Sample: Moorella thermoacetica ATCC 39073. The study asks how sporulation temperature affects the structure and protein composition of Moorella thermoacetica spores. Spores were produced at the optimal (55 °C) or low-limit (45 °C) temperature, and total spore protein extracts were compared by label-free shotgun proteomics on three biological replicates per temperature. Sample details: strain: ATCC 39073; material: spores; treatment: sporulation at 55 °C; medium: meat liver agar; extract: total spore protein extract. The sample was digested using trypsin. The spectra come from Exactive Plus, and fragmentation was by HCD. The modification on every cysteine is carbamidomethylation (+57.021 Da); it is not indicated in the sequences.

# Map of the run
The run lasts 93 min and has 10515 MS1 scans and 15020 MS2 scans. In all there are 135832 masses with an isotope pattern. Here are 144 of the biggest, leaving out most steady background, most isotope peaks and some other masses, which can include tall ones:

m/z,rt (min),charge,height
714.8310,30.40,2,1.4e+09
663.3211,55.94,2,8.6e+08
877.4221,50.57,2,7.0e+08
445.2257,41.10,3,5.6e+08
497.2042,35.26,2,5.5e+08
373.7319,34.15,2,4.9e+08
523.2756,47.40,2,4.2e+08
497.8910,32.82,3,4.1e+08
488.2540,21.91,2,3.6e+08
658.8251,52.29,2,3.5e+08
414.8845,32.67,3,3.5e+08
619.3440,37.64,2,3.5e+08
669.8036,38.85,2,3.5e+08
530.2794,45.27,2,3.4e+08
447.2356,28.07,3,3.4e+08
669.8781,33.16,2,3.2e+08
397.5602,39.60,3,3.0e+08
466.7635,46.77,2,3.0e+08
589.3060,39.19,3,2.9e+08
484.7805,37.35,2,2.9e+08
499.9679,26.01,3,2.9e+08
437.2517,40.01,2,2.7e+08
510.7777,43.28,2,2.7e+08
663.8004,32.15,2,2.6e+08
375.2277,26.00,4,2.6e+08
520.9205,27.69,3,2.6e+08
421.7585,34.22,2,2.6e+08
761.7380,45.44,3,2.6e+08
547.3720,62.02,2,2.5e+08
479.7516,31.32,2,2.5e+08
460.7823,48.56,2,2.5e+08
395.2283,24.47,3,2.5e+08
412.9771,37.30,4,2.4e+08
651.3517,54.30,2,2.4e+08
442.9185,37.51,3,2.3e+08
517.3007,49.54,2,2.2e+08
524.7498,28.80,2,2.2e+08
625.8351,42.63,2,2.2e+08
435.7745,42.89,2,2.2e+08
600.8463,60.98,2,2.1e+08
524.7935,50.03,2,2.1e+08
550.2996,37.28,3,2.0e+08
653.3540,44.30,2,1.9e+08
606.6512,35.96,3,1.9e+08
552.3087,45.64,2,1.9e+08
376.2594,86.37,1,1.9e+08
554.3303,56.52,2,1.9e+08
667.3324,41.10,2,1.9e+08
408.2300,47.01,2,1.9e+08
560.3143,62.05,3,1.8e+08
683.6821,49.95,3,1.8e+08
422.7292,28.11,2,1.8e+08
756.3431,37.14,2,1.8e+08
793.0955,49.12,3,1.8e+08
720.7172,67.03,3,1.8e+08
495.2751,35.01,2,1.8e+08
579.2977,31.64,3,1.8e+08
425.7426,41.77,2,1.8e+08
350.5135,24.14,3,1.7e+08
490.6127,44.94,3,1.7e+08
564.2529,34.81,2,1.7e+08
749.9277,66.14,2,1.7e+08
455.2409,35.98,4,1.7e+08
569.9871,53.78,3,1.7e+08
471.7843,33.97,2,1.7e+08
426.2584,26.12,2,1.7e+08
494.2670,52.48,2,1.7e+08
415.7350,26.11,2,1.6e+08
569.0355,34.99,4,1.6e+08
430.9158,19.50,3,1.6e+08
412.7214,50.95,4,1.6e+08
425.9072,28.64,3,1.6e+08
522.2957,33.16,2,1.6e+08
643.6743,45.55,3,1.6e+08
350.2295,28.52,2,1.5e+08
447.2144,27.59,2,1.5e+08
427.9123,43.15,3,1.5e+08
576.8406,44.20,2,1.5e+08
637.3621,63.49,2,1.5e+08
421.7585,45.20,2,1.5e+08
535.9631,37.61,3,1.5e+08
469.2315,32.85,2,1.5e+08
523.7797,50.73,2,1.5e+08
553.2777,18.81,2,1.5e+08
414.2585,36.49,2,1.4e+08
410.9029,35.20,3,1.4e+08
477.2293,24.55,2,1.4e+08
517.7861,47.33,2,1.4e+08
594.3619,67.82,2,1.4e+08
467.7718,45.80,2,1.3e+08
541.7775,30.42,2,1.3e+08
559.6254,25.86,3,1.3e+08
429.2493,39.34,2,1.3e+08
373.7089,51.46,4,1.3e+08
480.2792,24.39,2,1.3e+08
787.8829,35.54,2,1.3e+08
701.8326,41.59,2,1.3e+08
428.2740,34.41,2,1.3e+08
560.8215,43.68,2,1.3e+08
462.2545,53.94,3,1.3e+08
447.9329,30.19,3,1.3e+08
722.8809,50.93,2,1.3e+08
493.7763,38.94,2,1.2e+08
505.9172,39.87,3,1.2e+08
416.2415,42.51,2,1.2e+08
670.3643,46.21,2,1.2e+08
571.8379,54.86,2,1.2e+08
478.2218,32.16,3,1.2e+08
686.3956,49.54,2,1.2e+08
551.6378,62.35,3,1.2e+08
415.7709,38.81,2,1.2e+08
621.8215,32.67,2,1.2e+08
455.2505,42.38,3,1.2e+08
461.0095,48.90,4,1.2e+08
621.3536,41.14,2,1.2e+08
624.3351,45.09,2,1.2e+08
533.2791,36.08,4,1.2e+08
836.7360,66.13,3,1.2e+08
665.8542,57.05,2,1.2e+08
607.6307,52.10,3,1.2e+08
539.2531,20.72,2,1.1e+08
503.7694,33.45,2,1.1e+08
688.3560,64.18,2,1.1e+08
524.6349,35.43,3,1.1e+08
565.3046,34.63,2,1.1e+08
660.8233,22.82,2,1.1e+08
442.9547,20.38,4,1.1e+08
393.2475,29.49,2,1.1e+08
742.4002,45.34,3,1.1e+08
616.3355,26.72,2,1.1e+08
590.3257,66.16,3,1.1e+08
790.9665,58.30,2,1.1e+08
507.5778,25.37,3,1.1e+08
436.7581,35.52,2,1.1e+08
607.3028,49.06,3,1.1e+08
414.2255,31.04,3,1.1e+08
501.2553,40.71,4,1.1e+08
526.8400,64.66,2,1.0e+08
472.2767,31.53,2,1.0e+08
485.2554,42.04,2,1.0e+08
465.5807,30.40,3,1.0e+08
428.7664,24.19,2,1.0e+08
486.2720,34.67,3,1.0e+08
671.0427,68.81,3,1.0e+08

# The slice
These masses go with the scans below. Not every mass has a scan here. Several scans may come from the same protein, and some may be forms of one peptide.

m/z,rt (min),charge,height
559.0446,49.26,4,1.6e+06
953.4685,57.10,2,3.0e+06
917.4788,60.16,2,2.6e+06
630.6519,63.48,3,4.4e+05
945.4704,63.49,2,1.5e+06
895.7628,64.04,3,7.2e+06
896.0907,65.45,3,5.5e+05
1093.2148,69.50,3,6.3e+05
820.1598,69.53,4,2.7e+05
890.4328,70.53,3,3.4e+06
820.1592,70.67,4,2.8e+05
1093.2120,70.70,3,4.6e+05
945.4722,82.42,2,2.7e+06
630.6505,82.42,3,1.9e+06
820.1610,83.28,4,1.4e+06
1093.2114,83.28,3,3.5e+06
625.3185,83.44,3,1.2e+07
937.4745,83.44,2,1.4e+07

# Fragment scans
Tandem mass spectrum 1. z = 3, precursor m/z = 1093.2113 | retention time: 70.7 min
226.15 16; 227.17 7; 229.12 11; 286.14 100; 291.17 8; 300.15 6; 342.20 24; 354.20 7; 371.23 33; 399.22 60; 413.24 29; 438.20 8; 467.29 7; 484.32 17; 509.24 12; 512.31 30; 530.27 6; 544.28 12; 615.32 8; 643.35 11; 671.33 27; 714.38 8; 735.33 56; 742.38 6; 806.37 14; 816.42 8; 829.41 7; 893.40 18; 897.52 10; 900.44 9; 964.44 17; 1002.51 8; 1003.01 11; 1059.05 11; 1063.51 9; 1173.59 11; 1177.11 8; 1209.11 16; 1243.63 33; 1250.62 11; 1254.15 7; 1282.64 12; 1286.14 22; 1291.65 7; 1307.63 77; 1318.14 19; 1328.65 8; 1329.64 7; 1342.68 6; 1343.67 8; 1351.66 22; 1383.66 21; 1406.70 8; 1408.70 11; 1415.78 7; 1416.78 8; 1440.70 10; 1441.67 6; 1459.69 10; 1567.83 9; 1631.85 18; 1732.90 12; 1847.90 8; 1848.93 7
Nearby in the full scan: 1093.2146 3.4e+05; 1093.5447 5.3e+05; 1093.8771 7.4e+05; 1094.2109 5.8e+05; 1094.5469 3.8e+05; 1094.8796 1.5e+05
ID: AVDLLMAM[Oxidation]ANDLGVDTPKVPFVASAPEAM[Oxidation]SGK (0.99)
Source protein: Carbon monoxide dehydrogenase/acetyl-CoA synthase subunit beta (P27989)
Interpreted peaks: [(226.15, "int PK"), (227.17, "int LL"), (229.12, "int DL"), (286.14, "b3+"), (291.17, "y3+"), (342.20, "int DLL"), (371.23, "a4+"), (399.22, "b4+"), (438.20, "y4+"), (509.24, "y5+"), (512.31, "b5+"), (643.35, "b6+"), (671.33, "y7-CH4SO+"), (714.38, "b7+"), (735.33, "y7+"), (742.38, "y8-CH4SO+"), (806.37, "y8+"), (816.42, "y16++"), (829.41, "y9-CH4SO+"), (893.40, "y9+"), (900.44, "y10-CH4SO+"), (964.44, "y10+"), (1002.51, "y20++"), (1003.01, "y20++ isotope"), (1059.05, "y21++"), (1063.51, "y11+"), (1173.59, "y23++"), (1177.11, "y24-CH4SO++"), (1209.11, "y24++"), (1243.63, "y13-CH4SO+"), (1286.14, "y26-CH4SO++"), (1307.63, "y13+"), (1318.14, "y26++"), (1351.66, "y27-CH4SO++"), (1383.66, "y27++"), (1406.70, "y14+"), (1631.85, "y16+"), (1732.90, "y17+"), (1847.90, "y18+")]

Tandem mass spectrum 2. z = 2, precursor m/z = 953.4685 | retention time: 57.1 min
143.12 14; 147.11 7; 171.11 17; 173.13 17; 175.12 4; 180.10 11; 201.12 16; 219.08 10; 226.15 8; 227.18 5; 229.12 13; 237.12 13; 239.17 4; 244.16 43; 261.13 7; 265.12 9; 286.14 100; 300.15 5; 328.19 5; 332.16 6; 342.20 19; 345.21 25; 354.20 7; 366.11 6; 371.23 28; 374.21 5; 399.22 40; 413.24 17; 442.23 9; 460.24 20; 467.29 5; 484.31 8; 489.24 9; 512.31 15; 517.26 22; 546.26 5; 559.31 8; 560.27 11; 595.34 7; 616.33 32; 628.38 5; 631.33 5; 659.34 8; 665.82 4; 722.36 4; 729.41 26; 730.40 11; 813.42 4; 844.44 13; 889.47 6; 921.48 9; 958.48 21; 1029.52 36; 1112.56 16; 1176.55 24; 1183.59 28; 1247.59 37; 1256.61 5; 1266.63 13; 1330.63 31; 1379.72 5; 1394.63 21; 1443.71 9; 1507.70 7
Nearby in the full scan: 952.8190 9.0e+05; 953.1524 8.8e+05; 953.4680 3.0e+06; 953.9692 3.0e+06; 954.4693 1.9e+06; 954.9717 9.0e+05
Compared with scan 1, the neutral mass is about 1371.69 Da lighter. Recurring here: that scan's b3+, b4+ and b5+.
ID: AVDLLM[Oxidation]AM[Oxidation]ANDLGVDTPK (0.99)
Source protein: Carbon monoxide dehydrogenase/acetyl-CoA synthase subunit beta (P27989)
Interpreted peaks: [(143.12, "a2+"), (147.11, "y1+"), (171.11, "b2+"), (201.12, "int DL-CO"), (219.08, "int M[Oxidation]A"), (226.15, "y2-H2O+"), (227.18, "int LL"), (229.12, "int DL"), (244.16, "y2+"), (261.13, "int LM[Oxidation]"), (286.14, "b3+"), (328.19, "y3-NH3+"), (332.16, "int LM[Oxidation]A"), (342.20, "int DLL"), (345.21, "y3+"), (366.11, "int M[Oxidation]AM[Oxidation]"), (371.23, "a4+"), (374.21, "int LLM[Oxidation]"), (399.22, "b4+"), (442.23, "y4-H2O+"), (460.24, "y4+"), (484.31, "a5+"), (489.24, "int DLLM[Oxidation]"), (512.31, "b5+"), (559.31, "y5+"), (595.34, "b6-CH4SO+"), (616.33, "y6+"), (659.34, "b6+"), (729.41, "y7+"), (813.42, "b8-CH4SO+"), (844.44, "y8+"), (958.48, "y9+"), (1029.52, "y10+"), (1112.56, "y11-CH4SO+"), (1176.55, "y11+"), (1183.59, "y12-CH4SO+"), (1247.59, "y12+"), (1330.63, "y13-CH4SO+"), (1394.63, "y13+"), (1443.71, "y14-CH4SO+"), (1507.70, "y14+")]

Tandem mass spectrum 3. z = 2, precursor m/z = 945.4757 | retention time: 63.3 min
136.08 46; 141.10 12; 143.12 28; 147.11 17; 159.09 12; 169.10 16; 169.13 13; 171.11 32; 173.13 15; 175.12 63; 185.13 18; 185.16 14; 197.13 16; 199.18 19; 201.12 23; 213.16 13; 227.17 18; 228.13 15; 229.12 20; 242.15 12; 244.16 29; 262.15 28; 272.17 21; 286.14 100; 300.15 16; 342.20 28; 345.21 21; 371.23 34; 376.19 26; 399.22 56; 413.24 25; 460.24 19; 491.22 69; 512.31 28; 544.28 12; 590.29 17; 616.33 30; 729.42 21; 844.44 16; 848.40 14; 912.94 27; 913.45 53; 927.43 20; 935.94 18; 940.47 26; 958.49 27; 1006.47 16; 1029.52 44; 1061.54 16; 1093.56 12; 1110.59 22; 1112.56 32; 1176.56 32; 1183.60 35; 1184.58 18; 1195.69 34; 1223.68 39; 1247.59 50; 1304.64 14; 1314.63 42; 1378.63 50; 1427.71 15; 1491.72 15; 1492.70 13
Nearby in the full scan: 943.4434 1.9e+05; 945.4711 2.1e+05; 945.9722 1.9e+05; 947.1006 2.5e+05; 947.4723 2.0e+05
Relative to scan 2, this peptide measures about 15.99 Da lighter. Recurring here: scan 2's y4+, y6+, y7+, y8+, y9+, y10+, y11+ and y12+. Shifted by that mass: that scan's y13+ to 1378.63, y14+ to 1491.72.
ID: AVDLLMAM[Oxidation]ANDLGVDTPK (0.99)
Source protein: Carbon monoxide dehydrogenase/acetyl-CoA synthase subunit beta (P27989)
Interpreted peaks: [(143.12, "a2+"), (147.11, "y1+"), (171.11, "b2+"), (199.18, "int LL-CO"), (201.12, "int DL-CO"), (227.17, "int LL"), (229.12, "int DL"), (244.16, "y2+"), (286.14, "b3+"), (342.20, "int DLL"), (345.21, "y3+"), (371.23, "a4+"), (399.22, "b4+"), (460.24, "y4+"), (512.31, "b5+"), (616.33, "y6+"), (729.42, "y7+"), (844.44, "y8+"), (940.47, "y9-H2O+"), (958.49, "y9+"), (1029.52, "y10+"), (1112.56, "y11-CH4SO+"), (1176.56, "y11+"), (1183.60, "y12-CH4SO+"), (1247.59, "y12+"), (1314.63, "y13-CH4SO+"), (1378.63, "y13+"), (1427.71, "y14-CH4SO+"), (1491.72, "y14+")]

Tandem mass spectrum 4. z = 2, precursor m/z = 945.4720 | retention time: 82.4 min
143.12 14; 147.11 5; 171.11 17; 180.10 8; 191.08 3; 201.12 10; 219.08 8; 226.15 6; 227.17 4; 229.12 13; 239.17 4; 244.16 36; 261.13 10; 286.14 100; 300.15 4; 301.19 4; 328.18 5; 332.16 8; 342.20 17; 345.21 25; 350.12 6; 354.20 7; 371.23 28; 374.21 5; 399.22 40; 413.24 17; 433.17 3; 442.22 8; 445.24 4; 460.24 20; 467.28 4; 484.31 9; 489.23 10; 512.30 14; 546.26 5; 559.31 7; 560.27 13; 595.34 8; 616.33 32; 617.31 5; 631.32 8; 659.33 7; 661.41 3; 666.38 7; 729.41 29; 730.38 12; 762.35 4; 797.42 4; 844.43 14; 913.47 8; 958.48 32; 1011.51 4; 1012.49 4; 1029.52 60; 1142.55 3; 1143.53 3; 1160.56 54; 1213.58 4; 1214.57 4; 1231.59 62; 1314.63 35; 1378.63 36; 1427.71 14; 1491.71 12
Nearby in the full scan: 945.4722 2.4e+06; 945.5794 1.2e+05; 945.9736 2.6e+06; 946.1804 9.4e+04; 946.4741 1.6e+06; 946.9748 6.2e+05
Same precursor as scan 3, but 19 min later. A modification may sit on another residue here, which would move the fragments between the two sites. Recurring here: that scan's y4+, y6+, y7+, y8+, y9+, y10+, y13+ and y14+.
ID: AVDLLM[Oxidation]AMANDLGVDTPK (0.99)
Source protein: Carbon monoxide dehydrogenase/acetyl-CoA synthase subunit beta (P27989)
Interpreted peaks: [(143.12, "a2+"), (147.11, "y1+"), (171.11, "b2+"), (191.08, "int M[Oxidation]A-CO"), (201.12, "int DL-CO"), (219.08, "int M[Oxidation]A"), (226.15, "y2-H2O+"), (227.17, "int LL"), (229.12, "int DL"), (244.16, "y2+"), (261.13, "int LM[Oxidation]"), (286.14, "b3+"), (328.18, "y3-NH3+"), (332.16, "int LM[Oxidation]A"), (342.20, "int DLL"), (345.21, "y3+"), (350.12, "int M[Oxidation]AM"), (371.23, "a4+"), (374.21, "int LLM[Oxidation]"), (399.22, "b4+"), (442.22, "y4-H2O+"), (445.24, "int LLM[Oxidation]A"), (460.24, "y4+"), (484.31, "a5+"), (489.23, "int DLLM[Oxidation]"), (512.30, "b5+"), (559.31, "y5+"), (595.34, "b6-CH4SO+"), (616.33, "y6+"), (666.38, "b7-CH4SO+"), (729.41, "y7+"), (730.38, "b7+"), (797.42, "b8-CH4SO+"), (844.43, "y8+"), (913.47, "prec-CH4SO++"), (958.48, "y9+"), (1011.51, "y10-H2O+"), (1012.49, "y10-NH3+"), (1029.52, "y10+"), (1142.55, "y11-H2O+"), (1160.56, "y11+"), (1213.58, "y12-H2O+"), (1214.57, "y12-NH3+"), (1231.59, "y12+"), (1314.63, "y13-CH4SO+"), (1378.63, "y13+"), (1427.71, "y14-CH4SO+"), (1491.71, "y14+")]

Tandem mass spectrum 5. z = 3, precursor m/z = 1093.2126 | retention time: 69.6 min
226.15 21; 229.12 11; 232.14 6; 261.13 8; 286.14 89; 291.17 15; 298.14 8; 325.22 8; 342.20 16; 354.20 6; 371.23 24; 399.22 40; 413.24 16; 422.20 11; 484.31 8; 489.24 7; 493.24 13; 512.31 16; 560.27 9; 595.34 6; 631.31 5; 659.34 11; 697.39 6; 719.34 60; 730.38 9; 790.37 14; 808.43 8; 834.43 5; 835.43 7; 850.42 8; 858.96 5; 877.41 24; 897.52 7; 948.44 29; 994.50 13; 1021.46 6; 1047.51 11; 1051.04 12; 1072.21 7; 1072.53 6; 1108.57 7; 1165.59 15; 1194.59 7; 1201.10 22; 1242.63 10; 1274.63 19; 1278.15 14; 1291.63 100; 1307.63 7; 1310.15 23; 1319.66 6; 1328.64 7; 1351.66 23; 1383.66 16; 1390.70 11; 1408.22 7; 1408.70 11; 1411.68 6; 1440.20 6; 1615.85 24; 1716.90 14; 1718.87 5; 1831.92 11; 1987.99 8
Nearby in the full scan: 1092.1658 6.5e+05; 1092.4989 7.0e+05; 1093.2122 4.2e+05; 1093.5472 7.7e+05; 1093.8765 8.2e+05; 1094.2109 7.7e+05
The same precursor as scan 1. A modification may sit on another residue here, which would move the fragments between the two sites. The peaks in common include scan 1's b3+, b4+, b5+, y3+ and y27++.
ID: AVDLLM[Oxidation]AM[Oxidation]ANDLGVDTPKVPFVASAPEAMSGK (0.99)
Source protein: Carbon monoxide dehydrogenase/acetyl-CoA synthase subunit beta (P27989)
Interpreted peaks: [(226.15, "int PK"), (229.12, "int DL"), (261.13, "int LM[Oxidation]"), (286.14, "b3+"), (291.17, "y3+"), (298.14, "int APE"), (325.22, "int PKV"), (342.20, "int DLL"), (371.23, "a4+"), (399.22, "b4+"), (422.20, "y4+"), (484.31, "a5+"), (489.24, "int DLLM[Oxidation]"), (493.24, "y5+"), (512.31, "b5+"), (595.34, "b6-CH4SO+"), (659.34, "b6+"), (719.34, "y7+"), (730.38, "b7+"), (790.37, "y8+"), (808.43, "y16++"), (858.96, "y17++"), (877.41, "b8+"), (948.44, "b9+"), (994.50, "y20++"), (1047.51, "y11+"), (1051.04, "y21++"), (1108.57, "y22++"), (1165.59, "b22++"), (1194.59, "y12+"), (1201.10, "b23++"), (1274.63, "y25++"), (1291.63, "y13+"), (1310.15, "y26++"), (1319.66, "b26-H2O++"), (1351.66, "y27-CH4SO++"), (1383.66, "y27++"), (1390.70, "y14+"), (1440.20, "y28++"), (1615.85, "y16+"), (1716.90, "y17+"), (1831.92, "y18+"), (1987.99, "y20+")]

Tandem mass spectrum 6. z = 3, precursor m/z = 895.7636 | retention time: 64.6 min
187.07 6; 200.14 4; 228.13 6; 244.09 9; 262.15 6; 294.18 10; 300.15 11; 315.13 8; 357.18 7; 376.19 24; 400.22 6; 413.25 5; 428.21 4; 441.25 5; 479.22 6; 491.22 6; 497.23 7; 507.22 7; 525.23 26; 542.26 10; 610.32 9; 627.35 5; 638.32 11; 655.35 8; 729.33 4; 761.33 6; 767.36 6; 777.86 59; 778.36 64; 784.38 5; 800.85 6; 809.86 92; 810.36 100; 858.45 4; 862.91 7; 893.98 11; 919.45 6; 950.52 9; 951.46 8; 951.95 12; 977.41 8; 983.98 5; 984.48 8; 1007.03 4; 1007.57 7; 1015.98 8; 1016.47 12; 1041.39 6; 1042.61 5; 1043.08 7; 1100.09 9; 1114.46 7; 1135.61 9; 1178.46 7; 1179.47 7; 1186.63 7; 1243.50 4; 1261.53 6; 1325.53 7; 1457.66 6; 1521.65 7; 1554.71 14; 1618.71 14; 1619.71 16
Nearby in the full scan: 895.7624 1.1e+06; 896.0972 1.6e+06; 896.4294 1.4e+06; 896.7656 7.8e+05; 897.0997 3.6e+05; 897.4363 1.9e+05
ID: LGEGANIEIGLPPVFHM[Oxidation]GSCVDNSR (0.99)
Source protein: Carbon monoxide dehydrogenase/acetyl-CoA synthase subunit beta (P27989)
Interpreted peaks: [(244.09, "int GEG"), (262.15, "y2+"), (294.18, "int PPV"), (300.15, "b3+"), (315.13, "int GEGA"), (357.18, "b4+"), (376.19, "y3+"), (400.22, "a5+"), (428.21, "b5+"), (441.25, "int PPVF"), (491.22, "y4+"), (525.23, "b6-NH3+"), (542.26, "b6+"), (638.32, "b7-NH3+"), (655.35, "b7+"), (729.33, "y13-CH4SO++"), (761.33, "y13++"), (767.36, "b8-NH3+"), (777.86, "y14-CH4SO++"), (778.36, "y14-CH4SO++ isotope"), (784.38, "b8+"), (800.85, "y14-H2O++"), (809.86, "y14++"), (810.36, "y14++ isotope"), (919.45, "y17-CH4SO++"), (951.46, "y17++"), (951.95, "y17++ isotope"), (977.41, "y9-CH4SO+"), (983.98, "y18-CH4SO++"), (984.48, "y18-CH4SO++ isotope"), (1015.98, "y18++"), (1016.47, "y18++ isotope"), (1178.46, "y10+"), (1261.53, "y11-CH4SO+"), (1325.53, "y11+"), (1457.66, "y13-CH4SO+"), (1521.65, "y13+"), (1554.71, "y14-CH4SO+"), (1618.71, "y14+"), (1619.71, "y14+ isotope")]

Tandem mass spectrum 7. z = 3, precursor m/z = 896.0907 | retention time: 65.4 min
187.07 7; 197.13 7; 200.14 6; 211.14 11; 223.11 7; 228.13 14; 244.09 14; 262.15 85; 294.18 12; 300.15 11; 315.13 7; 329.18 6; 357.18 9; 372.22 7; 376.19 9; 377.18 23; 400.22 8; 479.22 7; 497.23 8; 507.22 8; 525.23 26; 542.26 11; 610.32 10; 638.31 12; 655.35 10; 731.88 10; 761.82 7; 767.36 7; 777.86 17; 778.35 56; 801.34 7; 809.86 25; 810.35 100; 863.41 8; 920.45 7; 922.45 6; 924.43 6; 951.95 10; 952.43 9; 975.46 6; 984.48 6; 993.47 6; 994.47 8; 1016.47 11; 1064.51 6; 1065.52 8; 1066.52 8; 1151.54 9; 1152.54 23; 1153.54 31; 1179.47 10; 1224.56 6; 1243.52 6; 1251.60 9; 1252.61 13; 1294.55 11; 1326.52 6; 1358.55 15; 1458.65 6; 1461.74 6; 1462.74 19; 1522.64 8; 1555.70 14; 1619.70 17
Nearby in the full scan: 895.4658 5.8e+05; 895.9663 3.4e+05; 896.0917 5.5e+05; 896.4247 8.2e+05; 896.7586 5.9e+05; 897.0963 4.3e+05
Against scan 6, this peptide measures about 0.98 Da heavier. Recurring here: scan 6's b3+, b4+, b6+, b7+ and y2+. Moved by the same mass, divided by the ion's charge: scan 6's y3+ to 377.18, y11+ to 1326.52, y13+ to 1522.64, y13++ to 761.82, y14+ to 1619.70.
ID: LGEGANIEIGLPPVFHM[Oxidation]GSCVDN[Deamidated]SR (0.85); alternatively LGEGANIEIGLPPVFH[Oxidation]MGSCVDN[Deamidated]SR (0.05)
These differ only in where the modification sits.
Source protein: Carbon monoxide dehydrogenase/acetyl-CoA synthase subunit beta (P27989)
Interpreted peaks (first sequence): [(187.07, "int GE"), (197.13, "int PV"), (200.14, "int NI-CO"), (211.14, "int LP"), (228.13, "int NI"), (244.09, "int GEG"), (262.15, "y2+"), (294.18, "int PPV"), (300.15, "b3+"), (315.13, "int GEGA"), (329.18, "a4+"), (357.18, "b4+"), (377.18, "y3+"), (525.23, "b6-NH3+"), (542.26, "b6+"), (638.31, "b7-NH3+"), (655.35, "b7+"), (761.82, "y13++"), (767.36, "b8-NH3+"), (778.35, "y14-CH4SO++"), (801.34, "y14-H2O++"), (810.35, "y14++"), (951.95, "y17++"), (1016.47, "y18++"), (1179.47, "y10+"), (1326.52, "y11+"), (1458.65, "y13-CH4SO+"), (1522.64, "y13+"), (1555.70, "y14-CH4SO+"), (1619.70, "y14+")]

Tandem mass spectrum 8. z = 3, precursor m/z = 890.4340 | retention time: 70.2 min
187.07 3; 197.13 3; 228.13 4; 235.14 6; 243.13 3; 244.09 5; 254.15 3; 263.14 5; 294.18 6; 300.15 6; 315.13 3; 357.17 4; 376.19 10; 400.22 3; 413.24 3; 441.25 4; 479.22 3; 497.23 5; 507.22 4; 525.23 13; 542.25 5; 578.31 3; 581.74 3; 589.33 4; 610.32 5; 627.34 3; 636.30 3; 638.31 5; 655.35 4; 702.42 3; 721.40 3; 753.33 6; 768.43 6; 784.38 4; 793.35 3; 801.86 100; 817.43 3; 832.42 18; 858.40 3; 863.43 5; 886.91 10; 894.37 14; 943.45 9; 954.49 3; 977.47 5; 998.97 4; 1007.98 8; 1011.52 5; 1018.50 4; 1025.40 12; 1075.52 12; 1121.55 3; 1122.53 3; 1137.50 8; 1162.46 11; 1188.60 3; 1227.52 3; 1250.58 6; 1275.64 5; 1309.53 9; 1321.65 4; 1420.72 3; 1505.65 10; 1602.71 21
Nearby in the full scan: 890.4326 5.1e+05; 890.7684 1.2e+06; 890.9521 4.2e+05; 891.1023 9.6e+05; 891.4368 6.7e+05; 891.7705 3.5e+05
Relative to scan 6, this peptide measures about 15.99 Da lighter. The peaks in common include that scan's b3+, b4+, b6+, b8+ and y3+. Moved by the same mass, divided by the ion's charge: scan 6's y10+ to 1162.46, y11+ to 1309.53, y13+ to 1505.65, y13++ to 753.33, y14+ to 1602.71.
ID: LGEGANIEIGLPPVFHMGSCVDNSR (0.99)
Source protein: Carbon monoxide dehydrogenase/acetyl-CoA synthase subunit beta (P27989)
Interpreted peaks: [(187.07, "int GE"), (197.13, "int PV"), (228.13, "int NI"), (243.13, "int IE"), (244.09, "int GEG"), (294.18, "int PPV"), (300.15, "b3+"), (315.13, "int GEGA"), (357.17, "b4+"), (376.19, "y3+"), (441.25, "int PPVF"), (525.23, "b6-NH3+"), (542.25, "b6+"), (578.31, "int PPVFH"), (581.74, "y10++"), (638.31, "b7-NH3+"), (753.33, "y13++"), (784.38, "b8+"), (793.35, "y14-NH3++"), (801.86, "y14++"), (858.40, "y15++"), (886.91, "y16++"), (894.37, "y8+"), (943.45, "y17++"), (954.49, "b10+"), (998.97, "y18-H2O++"), (1007.98, "y18++"), (1025.40, "y9+"), (1162.46, "y10+"), (1309.53, "y11+"), (1505.65, "y13+"), (1602.71, "y14+")]

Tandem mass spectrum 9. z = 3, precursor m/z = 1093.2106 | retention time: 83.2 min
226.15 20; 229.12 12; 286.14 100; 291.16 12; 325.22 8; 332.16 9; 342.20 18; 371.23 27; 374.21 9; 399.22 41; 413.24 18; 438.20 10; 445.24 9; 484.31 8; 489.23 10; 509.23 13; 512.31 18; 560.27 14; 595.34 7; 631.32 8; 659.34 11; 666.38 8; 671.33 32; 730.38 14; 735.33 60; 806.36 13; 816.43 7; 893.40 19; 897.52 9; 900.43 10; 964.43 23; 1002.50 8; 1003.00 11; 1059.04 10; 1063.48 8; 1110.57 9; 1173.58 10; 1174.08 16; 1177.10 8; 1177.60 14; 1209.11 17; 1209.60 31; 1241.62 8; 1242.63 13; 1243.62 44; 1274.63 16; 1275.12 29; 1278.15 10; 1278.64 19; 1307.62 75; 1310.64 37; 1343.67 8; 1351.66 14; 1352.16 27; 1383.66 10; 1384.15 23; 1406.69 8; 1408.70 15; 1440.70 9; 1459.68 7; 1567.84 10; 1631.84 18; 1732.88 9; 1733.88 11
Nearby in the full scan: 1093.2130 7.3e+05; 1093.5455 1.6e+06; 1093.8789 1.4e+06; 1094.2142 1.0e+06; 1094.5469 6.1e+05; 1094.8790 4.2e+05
The same precursor as scan 1, but 13 min later. A modification may sit on another residue here, which would move the fragments between the two sites. Recurring here: that scan's y16+, y16++, y17+, y20++, y21++, y23++, y24++ and y27++.
ID: AVDLLM[Oxidation]AMANDLGVDTPKVPFVASAPEAM[Oxidation]SGK (0.99)
Source protein: Carbon monoxide dehydrogenase/acetyl-CoA synthase subunit beta (P27989)
Interpreted peaks: [(226.15, "int PK"), (229.12, "int DL"), (286.14, "b3+"), (291.16, "y3+"), (325.22, "int PKV"), (332.16, "int LM[Oxidation]A"), (342.20, "int DLL"), (371.23, "a4+"), (374.21, "int LLM[Oxidation]"), (399.22, "b4+"), (438.20, "y4+"), (445.24, "y5-CH4SO+"), (484.31, "a5+"), (489.23, "int DLLM[Oxidation]"), (509.23, "y5+"), (512.31, "b5+"), (595.34, "b6-CH4SO+"), (659.34, "b6+"), (666.38, "b7-CH4SO+"), (671.33, "y7-CH4SO+"), (730.38, "b7+"), (735.33, "y7+"), (806.36, "y8+"), (816.43, "y16++"), (893.40, "y9+"), (900.43, "y10-CH4SO+"), (964.43, "y10+"), (1002.50, "y20++"), (1003.00, "y20++ isotope"), (1059.04, "y21++"), (1173.58, "y23++"), (1174.08, "y23++ isotope"), (1177.10, "y24-CH4SO++"), (1177.60, "y24-CH4SO++ isotope"), (1209.11, "y24++"), (1209.60, "y24++ isotope"), (1243.62, "y13-CH4SO+"), (1307.62, "y13+"), (1351.66, "y27-CH4SO++"), (1352.16, "y27-CH4SO++ isotope"), (1383.66, "y27++"), (1384.15, "y27++ isotope"), (1406.69, "y14+"), (1567.84, "y16-CH4SO+"), (1631.84, "y16+"), (1732.88, "y17+"), (1733.88, "y17+ isotope")]

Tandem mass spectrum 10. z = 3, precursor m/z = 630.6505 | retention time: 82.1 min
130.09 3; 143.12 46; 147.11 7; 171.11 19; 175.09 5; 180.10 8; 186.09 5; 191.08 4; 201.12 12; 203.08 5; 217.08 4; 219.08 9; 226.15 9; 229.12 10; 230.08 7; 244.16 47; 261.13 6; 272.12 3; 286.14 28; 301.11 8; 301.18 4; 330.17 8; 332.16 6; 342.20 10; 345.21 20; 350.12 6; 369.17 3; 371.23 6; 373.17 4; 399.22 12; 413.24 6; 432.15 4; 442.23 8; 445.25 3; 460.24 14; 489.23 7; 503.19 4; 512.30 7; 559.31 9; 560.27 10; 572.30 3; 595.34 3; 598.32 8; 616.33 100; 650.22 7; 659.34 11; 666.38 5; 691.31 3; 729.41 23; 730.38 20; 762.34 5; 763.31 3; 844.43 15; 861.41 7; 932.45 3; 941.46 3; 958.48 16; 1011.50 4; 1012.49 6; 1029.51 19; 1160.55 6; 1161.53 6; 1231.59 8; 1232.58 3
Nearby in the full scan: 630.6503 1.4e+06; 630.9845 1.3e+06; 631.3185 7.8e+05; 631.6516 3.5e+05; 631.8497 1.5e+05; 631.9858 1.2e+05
Same neutral mass as scan 4, at another charge and at about the same time. The peaks in common include that scan's y5+, y6+, y7+, y8+, y9+, y10+, y11+ and y12+.
ID: AVDLLM[Oxidation]AMANDLGVDTPK (0.99)
Source protein: Carbon monoxide dehydrogenase/acetyl-CoA synthase subunit beta (P27989)
Interpreted peaks: [(130.09, "y1-NH3+"), (143.12, "a2+"), (147.11, "y1+"), (171.11, "b2+"), (175.09, "int AM-CO"), (186.09, "int AN"), (191.08, "int M[Oxidation]A-CO"), (201.12, "int DL-CO"), (203.08, "int AM"), (217.08, "int DT"), (219.08, "int M[Oxidation]A"), (226.15, "y2-H2O+"), (229.12, "int DL"), (230.08, "int ND"), (244.16, "y2+"), (261.13, "int LM[Oxidation]"), (272.12, "int GVD"), (286.14, "b3+"), (301.11, "int AND"), (332.16, "int LM[Oxidation]A"), (342.20, "int DLL"), (345.21, "y3+"), (350.12, "int M[Oxidation]AM"), (371.23, "a4+"), (373.17, "int GVDT"), (399.22, "b4+"), (432.15, "int MAND"), (442.23, "y4-H2O+"), (445.25, "int LLM[Oxidation]A"), (460.24, "y4+"), (489.23, "int DLLM[Oxidation]"), (512.30, "b5+"), (559.31, "y5+"), (595.34, "b6-CH4SO+"), (598.32, "y6-H2O+"), (616.33, "y6+"), (659.34, "b6+"), (666.38, "b7-CH4SO+"), (729.41, "y7+"), (730.38, "b7+"), (844.43, "y8+"), (861.41, "b8+"), (932.45, "b9+"), (941.46, "y9-NH3+"), (958.48, "y9+"), (1011.50, "y10-H2O+"), (1012.49, "y10-NH3+"), (1029.51, "y10+"), (1160.55, "y11+"), (1231.59, "y12+")]

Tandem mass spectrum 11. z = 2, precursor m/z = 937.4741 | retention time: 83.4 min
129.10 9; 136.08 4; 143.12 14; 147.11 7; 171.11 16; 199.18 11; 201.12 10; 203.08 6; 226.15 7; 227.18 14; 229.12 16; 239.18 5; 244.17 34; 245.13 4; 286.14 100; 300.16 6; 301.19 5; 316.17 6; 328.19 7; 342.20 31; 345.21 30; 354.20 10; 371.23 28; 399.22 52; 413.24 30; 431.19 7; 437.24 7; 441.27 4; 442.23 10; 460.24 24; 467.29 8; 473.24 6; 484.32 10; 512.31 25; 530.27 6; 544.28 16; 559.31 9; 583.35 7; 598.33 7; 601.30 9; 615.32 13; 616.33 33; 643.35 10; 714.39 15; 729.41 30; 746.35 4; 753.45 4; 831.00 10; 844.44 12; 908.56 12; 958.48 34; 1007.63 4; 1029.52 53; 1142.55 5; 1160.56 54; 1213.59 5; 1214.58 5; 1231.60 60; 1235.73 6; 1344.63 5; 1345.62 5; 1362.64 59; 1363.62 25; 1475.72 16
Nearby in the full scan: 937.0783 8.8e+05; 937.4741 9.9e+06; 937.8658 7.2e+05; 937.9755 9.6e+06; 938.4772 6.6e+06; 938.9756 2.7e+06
Relative to scan 4, the neutral mass is about 16.00 Da lighter. Recurring here: scan 4's y5+, y6+, y7+, y8+, y9+, y10+, y11+ and y12+. Shifted by that mass: that scan's b7+ to 714.39, y13+ to 1362.64, y14+ to 1475.72.
ID: AVDLLMAMANDLGVDTPK (0.99)
Source protein: Carbon monoxide dehydrogenase/acetyl-CoA synthase subunit beta (P27989)
Interpreted peaks: [(129.10, "y1-H2O+"), (143.12, "a2+"), (147.11, "y1+"), (171.11, "b2+"), (199.18, "int LL-CO"), (201.12, "int DL-CO"), (203.08, "int MA"), (226.15, "y2-H2O+"), (227.18, "int LL"), (229.12, "int DL"), (244.17, "y2+"), (245.13, "int LM"), (286.14, "b3+"), (316.17, "int LMA"), (328.19, "y3-NH3+"), (342.20, "int DLL"), (345.21, "y3+"), (371.23, "a4+"), (399.22, "b4+"), (441.27, "int VDLL"), (442.23, "y4-H2O+"), (460.24, "y4+"), (473.24, "int DLLM"), (512.31, "b5+"), (559.31, "y5+"), (616.33, "y6+"), (643.35, "b6+"), (714.39, "b7+"), (729.41, "y7+"), (844.44, "y8+"), (958.48, "y9+"), (1029.52, "y10+"), (1142.55, "y11-H2O+"), (1160.56, "y11+"), (1213.59, "y12-H2O+"), (1214.58, "y12-NH3+"), (1231.60, "y12+"), (1344.63, "y13-H2O+"), (1345.62, "y13-NH3+"), (1362.64, "y13+"), (1475.72, "y14+")]

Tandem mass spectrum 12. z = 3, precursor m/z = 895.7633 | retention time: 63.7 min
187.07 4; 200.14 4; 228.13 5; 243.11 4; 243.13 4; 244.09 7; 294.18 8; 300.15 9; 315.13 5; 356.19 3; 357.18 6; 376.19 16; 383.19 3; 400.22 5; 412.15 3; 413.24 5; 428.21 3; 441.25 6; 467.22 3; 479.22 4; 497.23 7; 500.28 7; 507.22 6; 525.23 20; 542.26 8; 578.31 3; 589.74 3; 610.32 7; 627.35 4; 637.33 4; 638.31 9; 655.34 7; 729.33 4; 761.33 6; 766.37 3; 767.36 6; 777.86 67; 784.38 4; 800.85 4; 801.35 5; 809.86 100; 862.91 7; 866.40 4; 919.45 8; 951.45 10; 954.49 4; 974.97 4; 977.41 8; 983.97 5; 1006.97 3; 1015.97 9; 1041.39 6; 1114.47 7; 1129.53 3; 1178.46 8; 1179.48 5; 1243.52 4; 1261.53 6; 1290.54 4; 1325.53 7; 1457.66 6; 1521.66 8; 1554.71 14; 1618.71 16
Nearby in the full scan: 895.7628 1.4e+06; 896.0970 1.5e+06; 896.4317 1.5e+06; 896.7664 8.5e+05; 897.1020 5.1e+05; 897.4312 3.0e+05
The same precursor as scan 6. The peaks in common include that scan's y10+, y11+, y13+, y13++, y14+, y14++, y17++ and y18++.
ID: LGEGANIEIGLPPVFHM[Oxidation]GSCVDNSR (0.99)
Source protein: Carbon monoxide dehydrogenase/acetyl-CoA synthase subunit beta (P27989)
Interpreted peaks: [(187.07, "int GE"), (200.14, "int NI-CO"), (228.13, "int NI"), (243.11, "int GAN"), (243.13, "int IE"), (244.09, "int GEG"), (294.18, "int PPV"), (300.15, "b3+"), (315.13, "int GEGA"), (357.18, "b4+"), (376.19, "y3+"), (400.22, "a5+"), (428.21, "b5+"), (441.25, "int PPVF"), (525.23, "b6-NH3+"), (542.26, "b6+"), (578.31, "int PPVFH"), (589.74, "y10++"), (627.35, "a7+"), (637.33, "b7-H2O+"), (638.31, "b7-NH3+"), (655.34, "b7+"), (729.33, "y13-CH4SO++"), (761.33, "y13++"), (766.37, "b8-H2O+"), (767.36, "b8-NH3+"), (777.86, "y14-CH4SO++"), (784.38, "b8+"), (800.85, "y14-H2O++"), (801.35, "y14-NH3++"), (809.86, "y14++"), (866.40, "y15++"), (919.45, "y17-CH4SO++"), (951.45, "y17++"), (954.49, "b10+"), (977.41, "y9-CH4SO+"), (983.97, "y18-CH4SO++"), (1006.97, "y18-H2O++"), (1015.97, "y18++"), (1114.47, "y10-CH4SO+"), (1129.53, "y20++"), (1178.46, "y10+"), (1261.53, "y11-CH4SO+"), (1325.53, "y11+"), (1457.66, "y13-CH4SO+"), (1521.66, "y13+"), (1554.71, "y14-CH4SO+"), (1618.71, "y14+")]

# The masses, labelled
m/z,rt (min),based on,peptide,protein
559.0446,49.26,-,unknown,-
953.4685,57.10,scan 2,AVDLLM[Oxidation]AM[Oxidation]ANDLGVDTPK,Carbon monoxide dehydrogenase/acetyl-CoA synthase subunit beta (P27989)
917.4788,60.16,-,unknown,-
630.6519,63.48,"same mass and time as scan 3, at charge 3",AVDLLMAM[Oxidation]ANDLGVDTPK,Carbon monoxide dehydrogenase/acetyl-CoA synthase subunit beta (P27989)
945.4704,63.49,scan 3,AVDLLMAM[Oxidation]ANDLGVDTPK,Carbon monoxide dehydrogenase/acetyl-CoA synthase subunit beta (P27989)
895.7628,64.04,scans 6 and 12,LGEGANIEIGLPPVFHM[Oxidation]GSCVDNSR,Carbon monoxide dehydrogenase/acetyl-CoA synthase subunit beta (P27989)
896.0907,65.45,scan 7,LGEGANIEIGLPPVFHM[Oxidation]GSCVDN[Deamidated]SR (site uncertain),Carbon monoxide dehydrogenase/acetyl-CoA synthase subunit beta (P27989)
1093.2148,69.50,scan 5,AVDLLM[Oxidation]AM[Oxidation]ANDLGVDTPKVPFVASAPEAMSGK,Carbon monoxide dehydrogenase/acetyl-CoA synthase subunit beta (P27989)
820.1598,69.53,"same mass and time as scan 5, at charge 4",AVDLLM[Oxidation]AM[Oxidation]ANDLGVDTPKVPFVASAPEAMSGK,Carbon monoxide dehydrogenase/acetyl-CoA synthase subunit beta (P27989)
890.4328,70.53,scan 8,LGEGANIEIGLPPVFHMGSCVDNSR,Carbon monoxide dehydrogenase/acetyl-CoA synthase subunit beta (P27989)
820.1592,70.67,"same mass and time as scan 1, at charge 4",AVDLLMAM[Oxidation]ANDLGVDTPKVPFVASAPEAM[Oxidation]SGK,Carbon monoxide dehydrogenase/acetyl-CoA synthase subunit beta (P27989)
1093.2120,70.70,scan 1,AVDLLMAM[Oxidation]ANDLGVDTPKVPFVASAPEAM[Oxidation]SGK,Carbon monoxide dehydrogenase/acetyl-CoA synthase subunit beta (P27989)
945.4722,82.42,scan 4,AVDLLM[Oxidation]AMANDLGVDTPK,Carbon monoxide dehydrogenase/acetyl-CoA synthase subunit beta (P27989)
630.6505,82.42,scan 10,AVDLLM[Oxidation]AMANDLGVDTPK,Carbon monoxide dehydrogenase/acetyl-CoA synthase subunit beta (P27989)
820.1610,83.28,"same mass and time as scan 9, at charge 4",AVDLLM[Oxidation]AMANDLGVDTPKVPFVASAPEAM[Oxidation]SGK,Carbon monoxide dehydrogenase/acetyl-CoA synthase subunit beta (P27989)
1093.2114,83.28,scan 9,AVDLLM[Oxidation]AMANDLGVDTPKVPFVASAPEAM[Oxidation]SGK,Carbon monoxide dehydrogenase/acetyl-CoA synthase subunit beta (P27989)
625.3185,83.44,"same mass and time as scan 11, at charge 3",AVDLLMAMANDLGVDTPK,Carbon monoxide dehydrogenase/acetyl-CoA synthase subunit beta (P27989)
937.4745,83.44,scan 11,AVDLLMAMANDLGVDTPK,Carbon monoxide dehydrogenase/acetyl-CoA synthase subunit beta (P27989)

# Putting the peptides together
- Scans 1, 2, 3, 4, 5, 6, 7, 8, 9, 10, 11 and 12: 3 peptides of Carbon monoxide dehydrogenase/acetyl-CoA synthase subunit beta (P27989). These scans cover residues 531-587 of its 674 residues.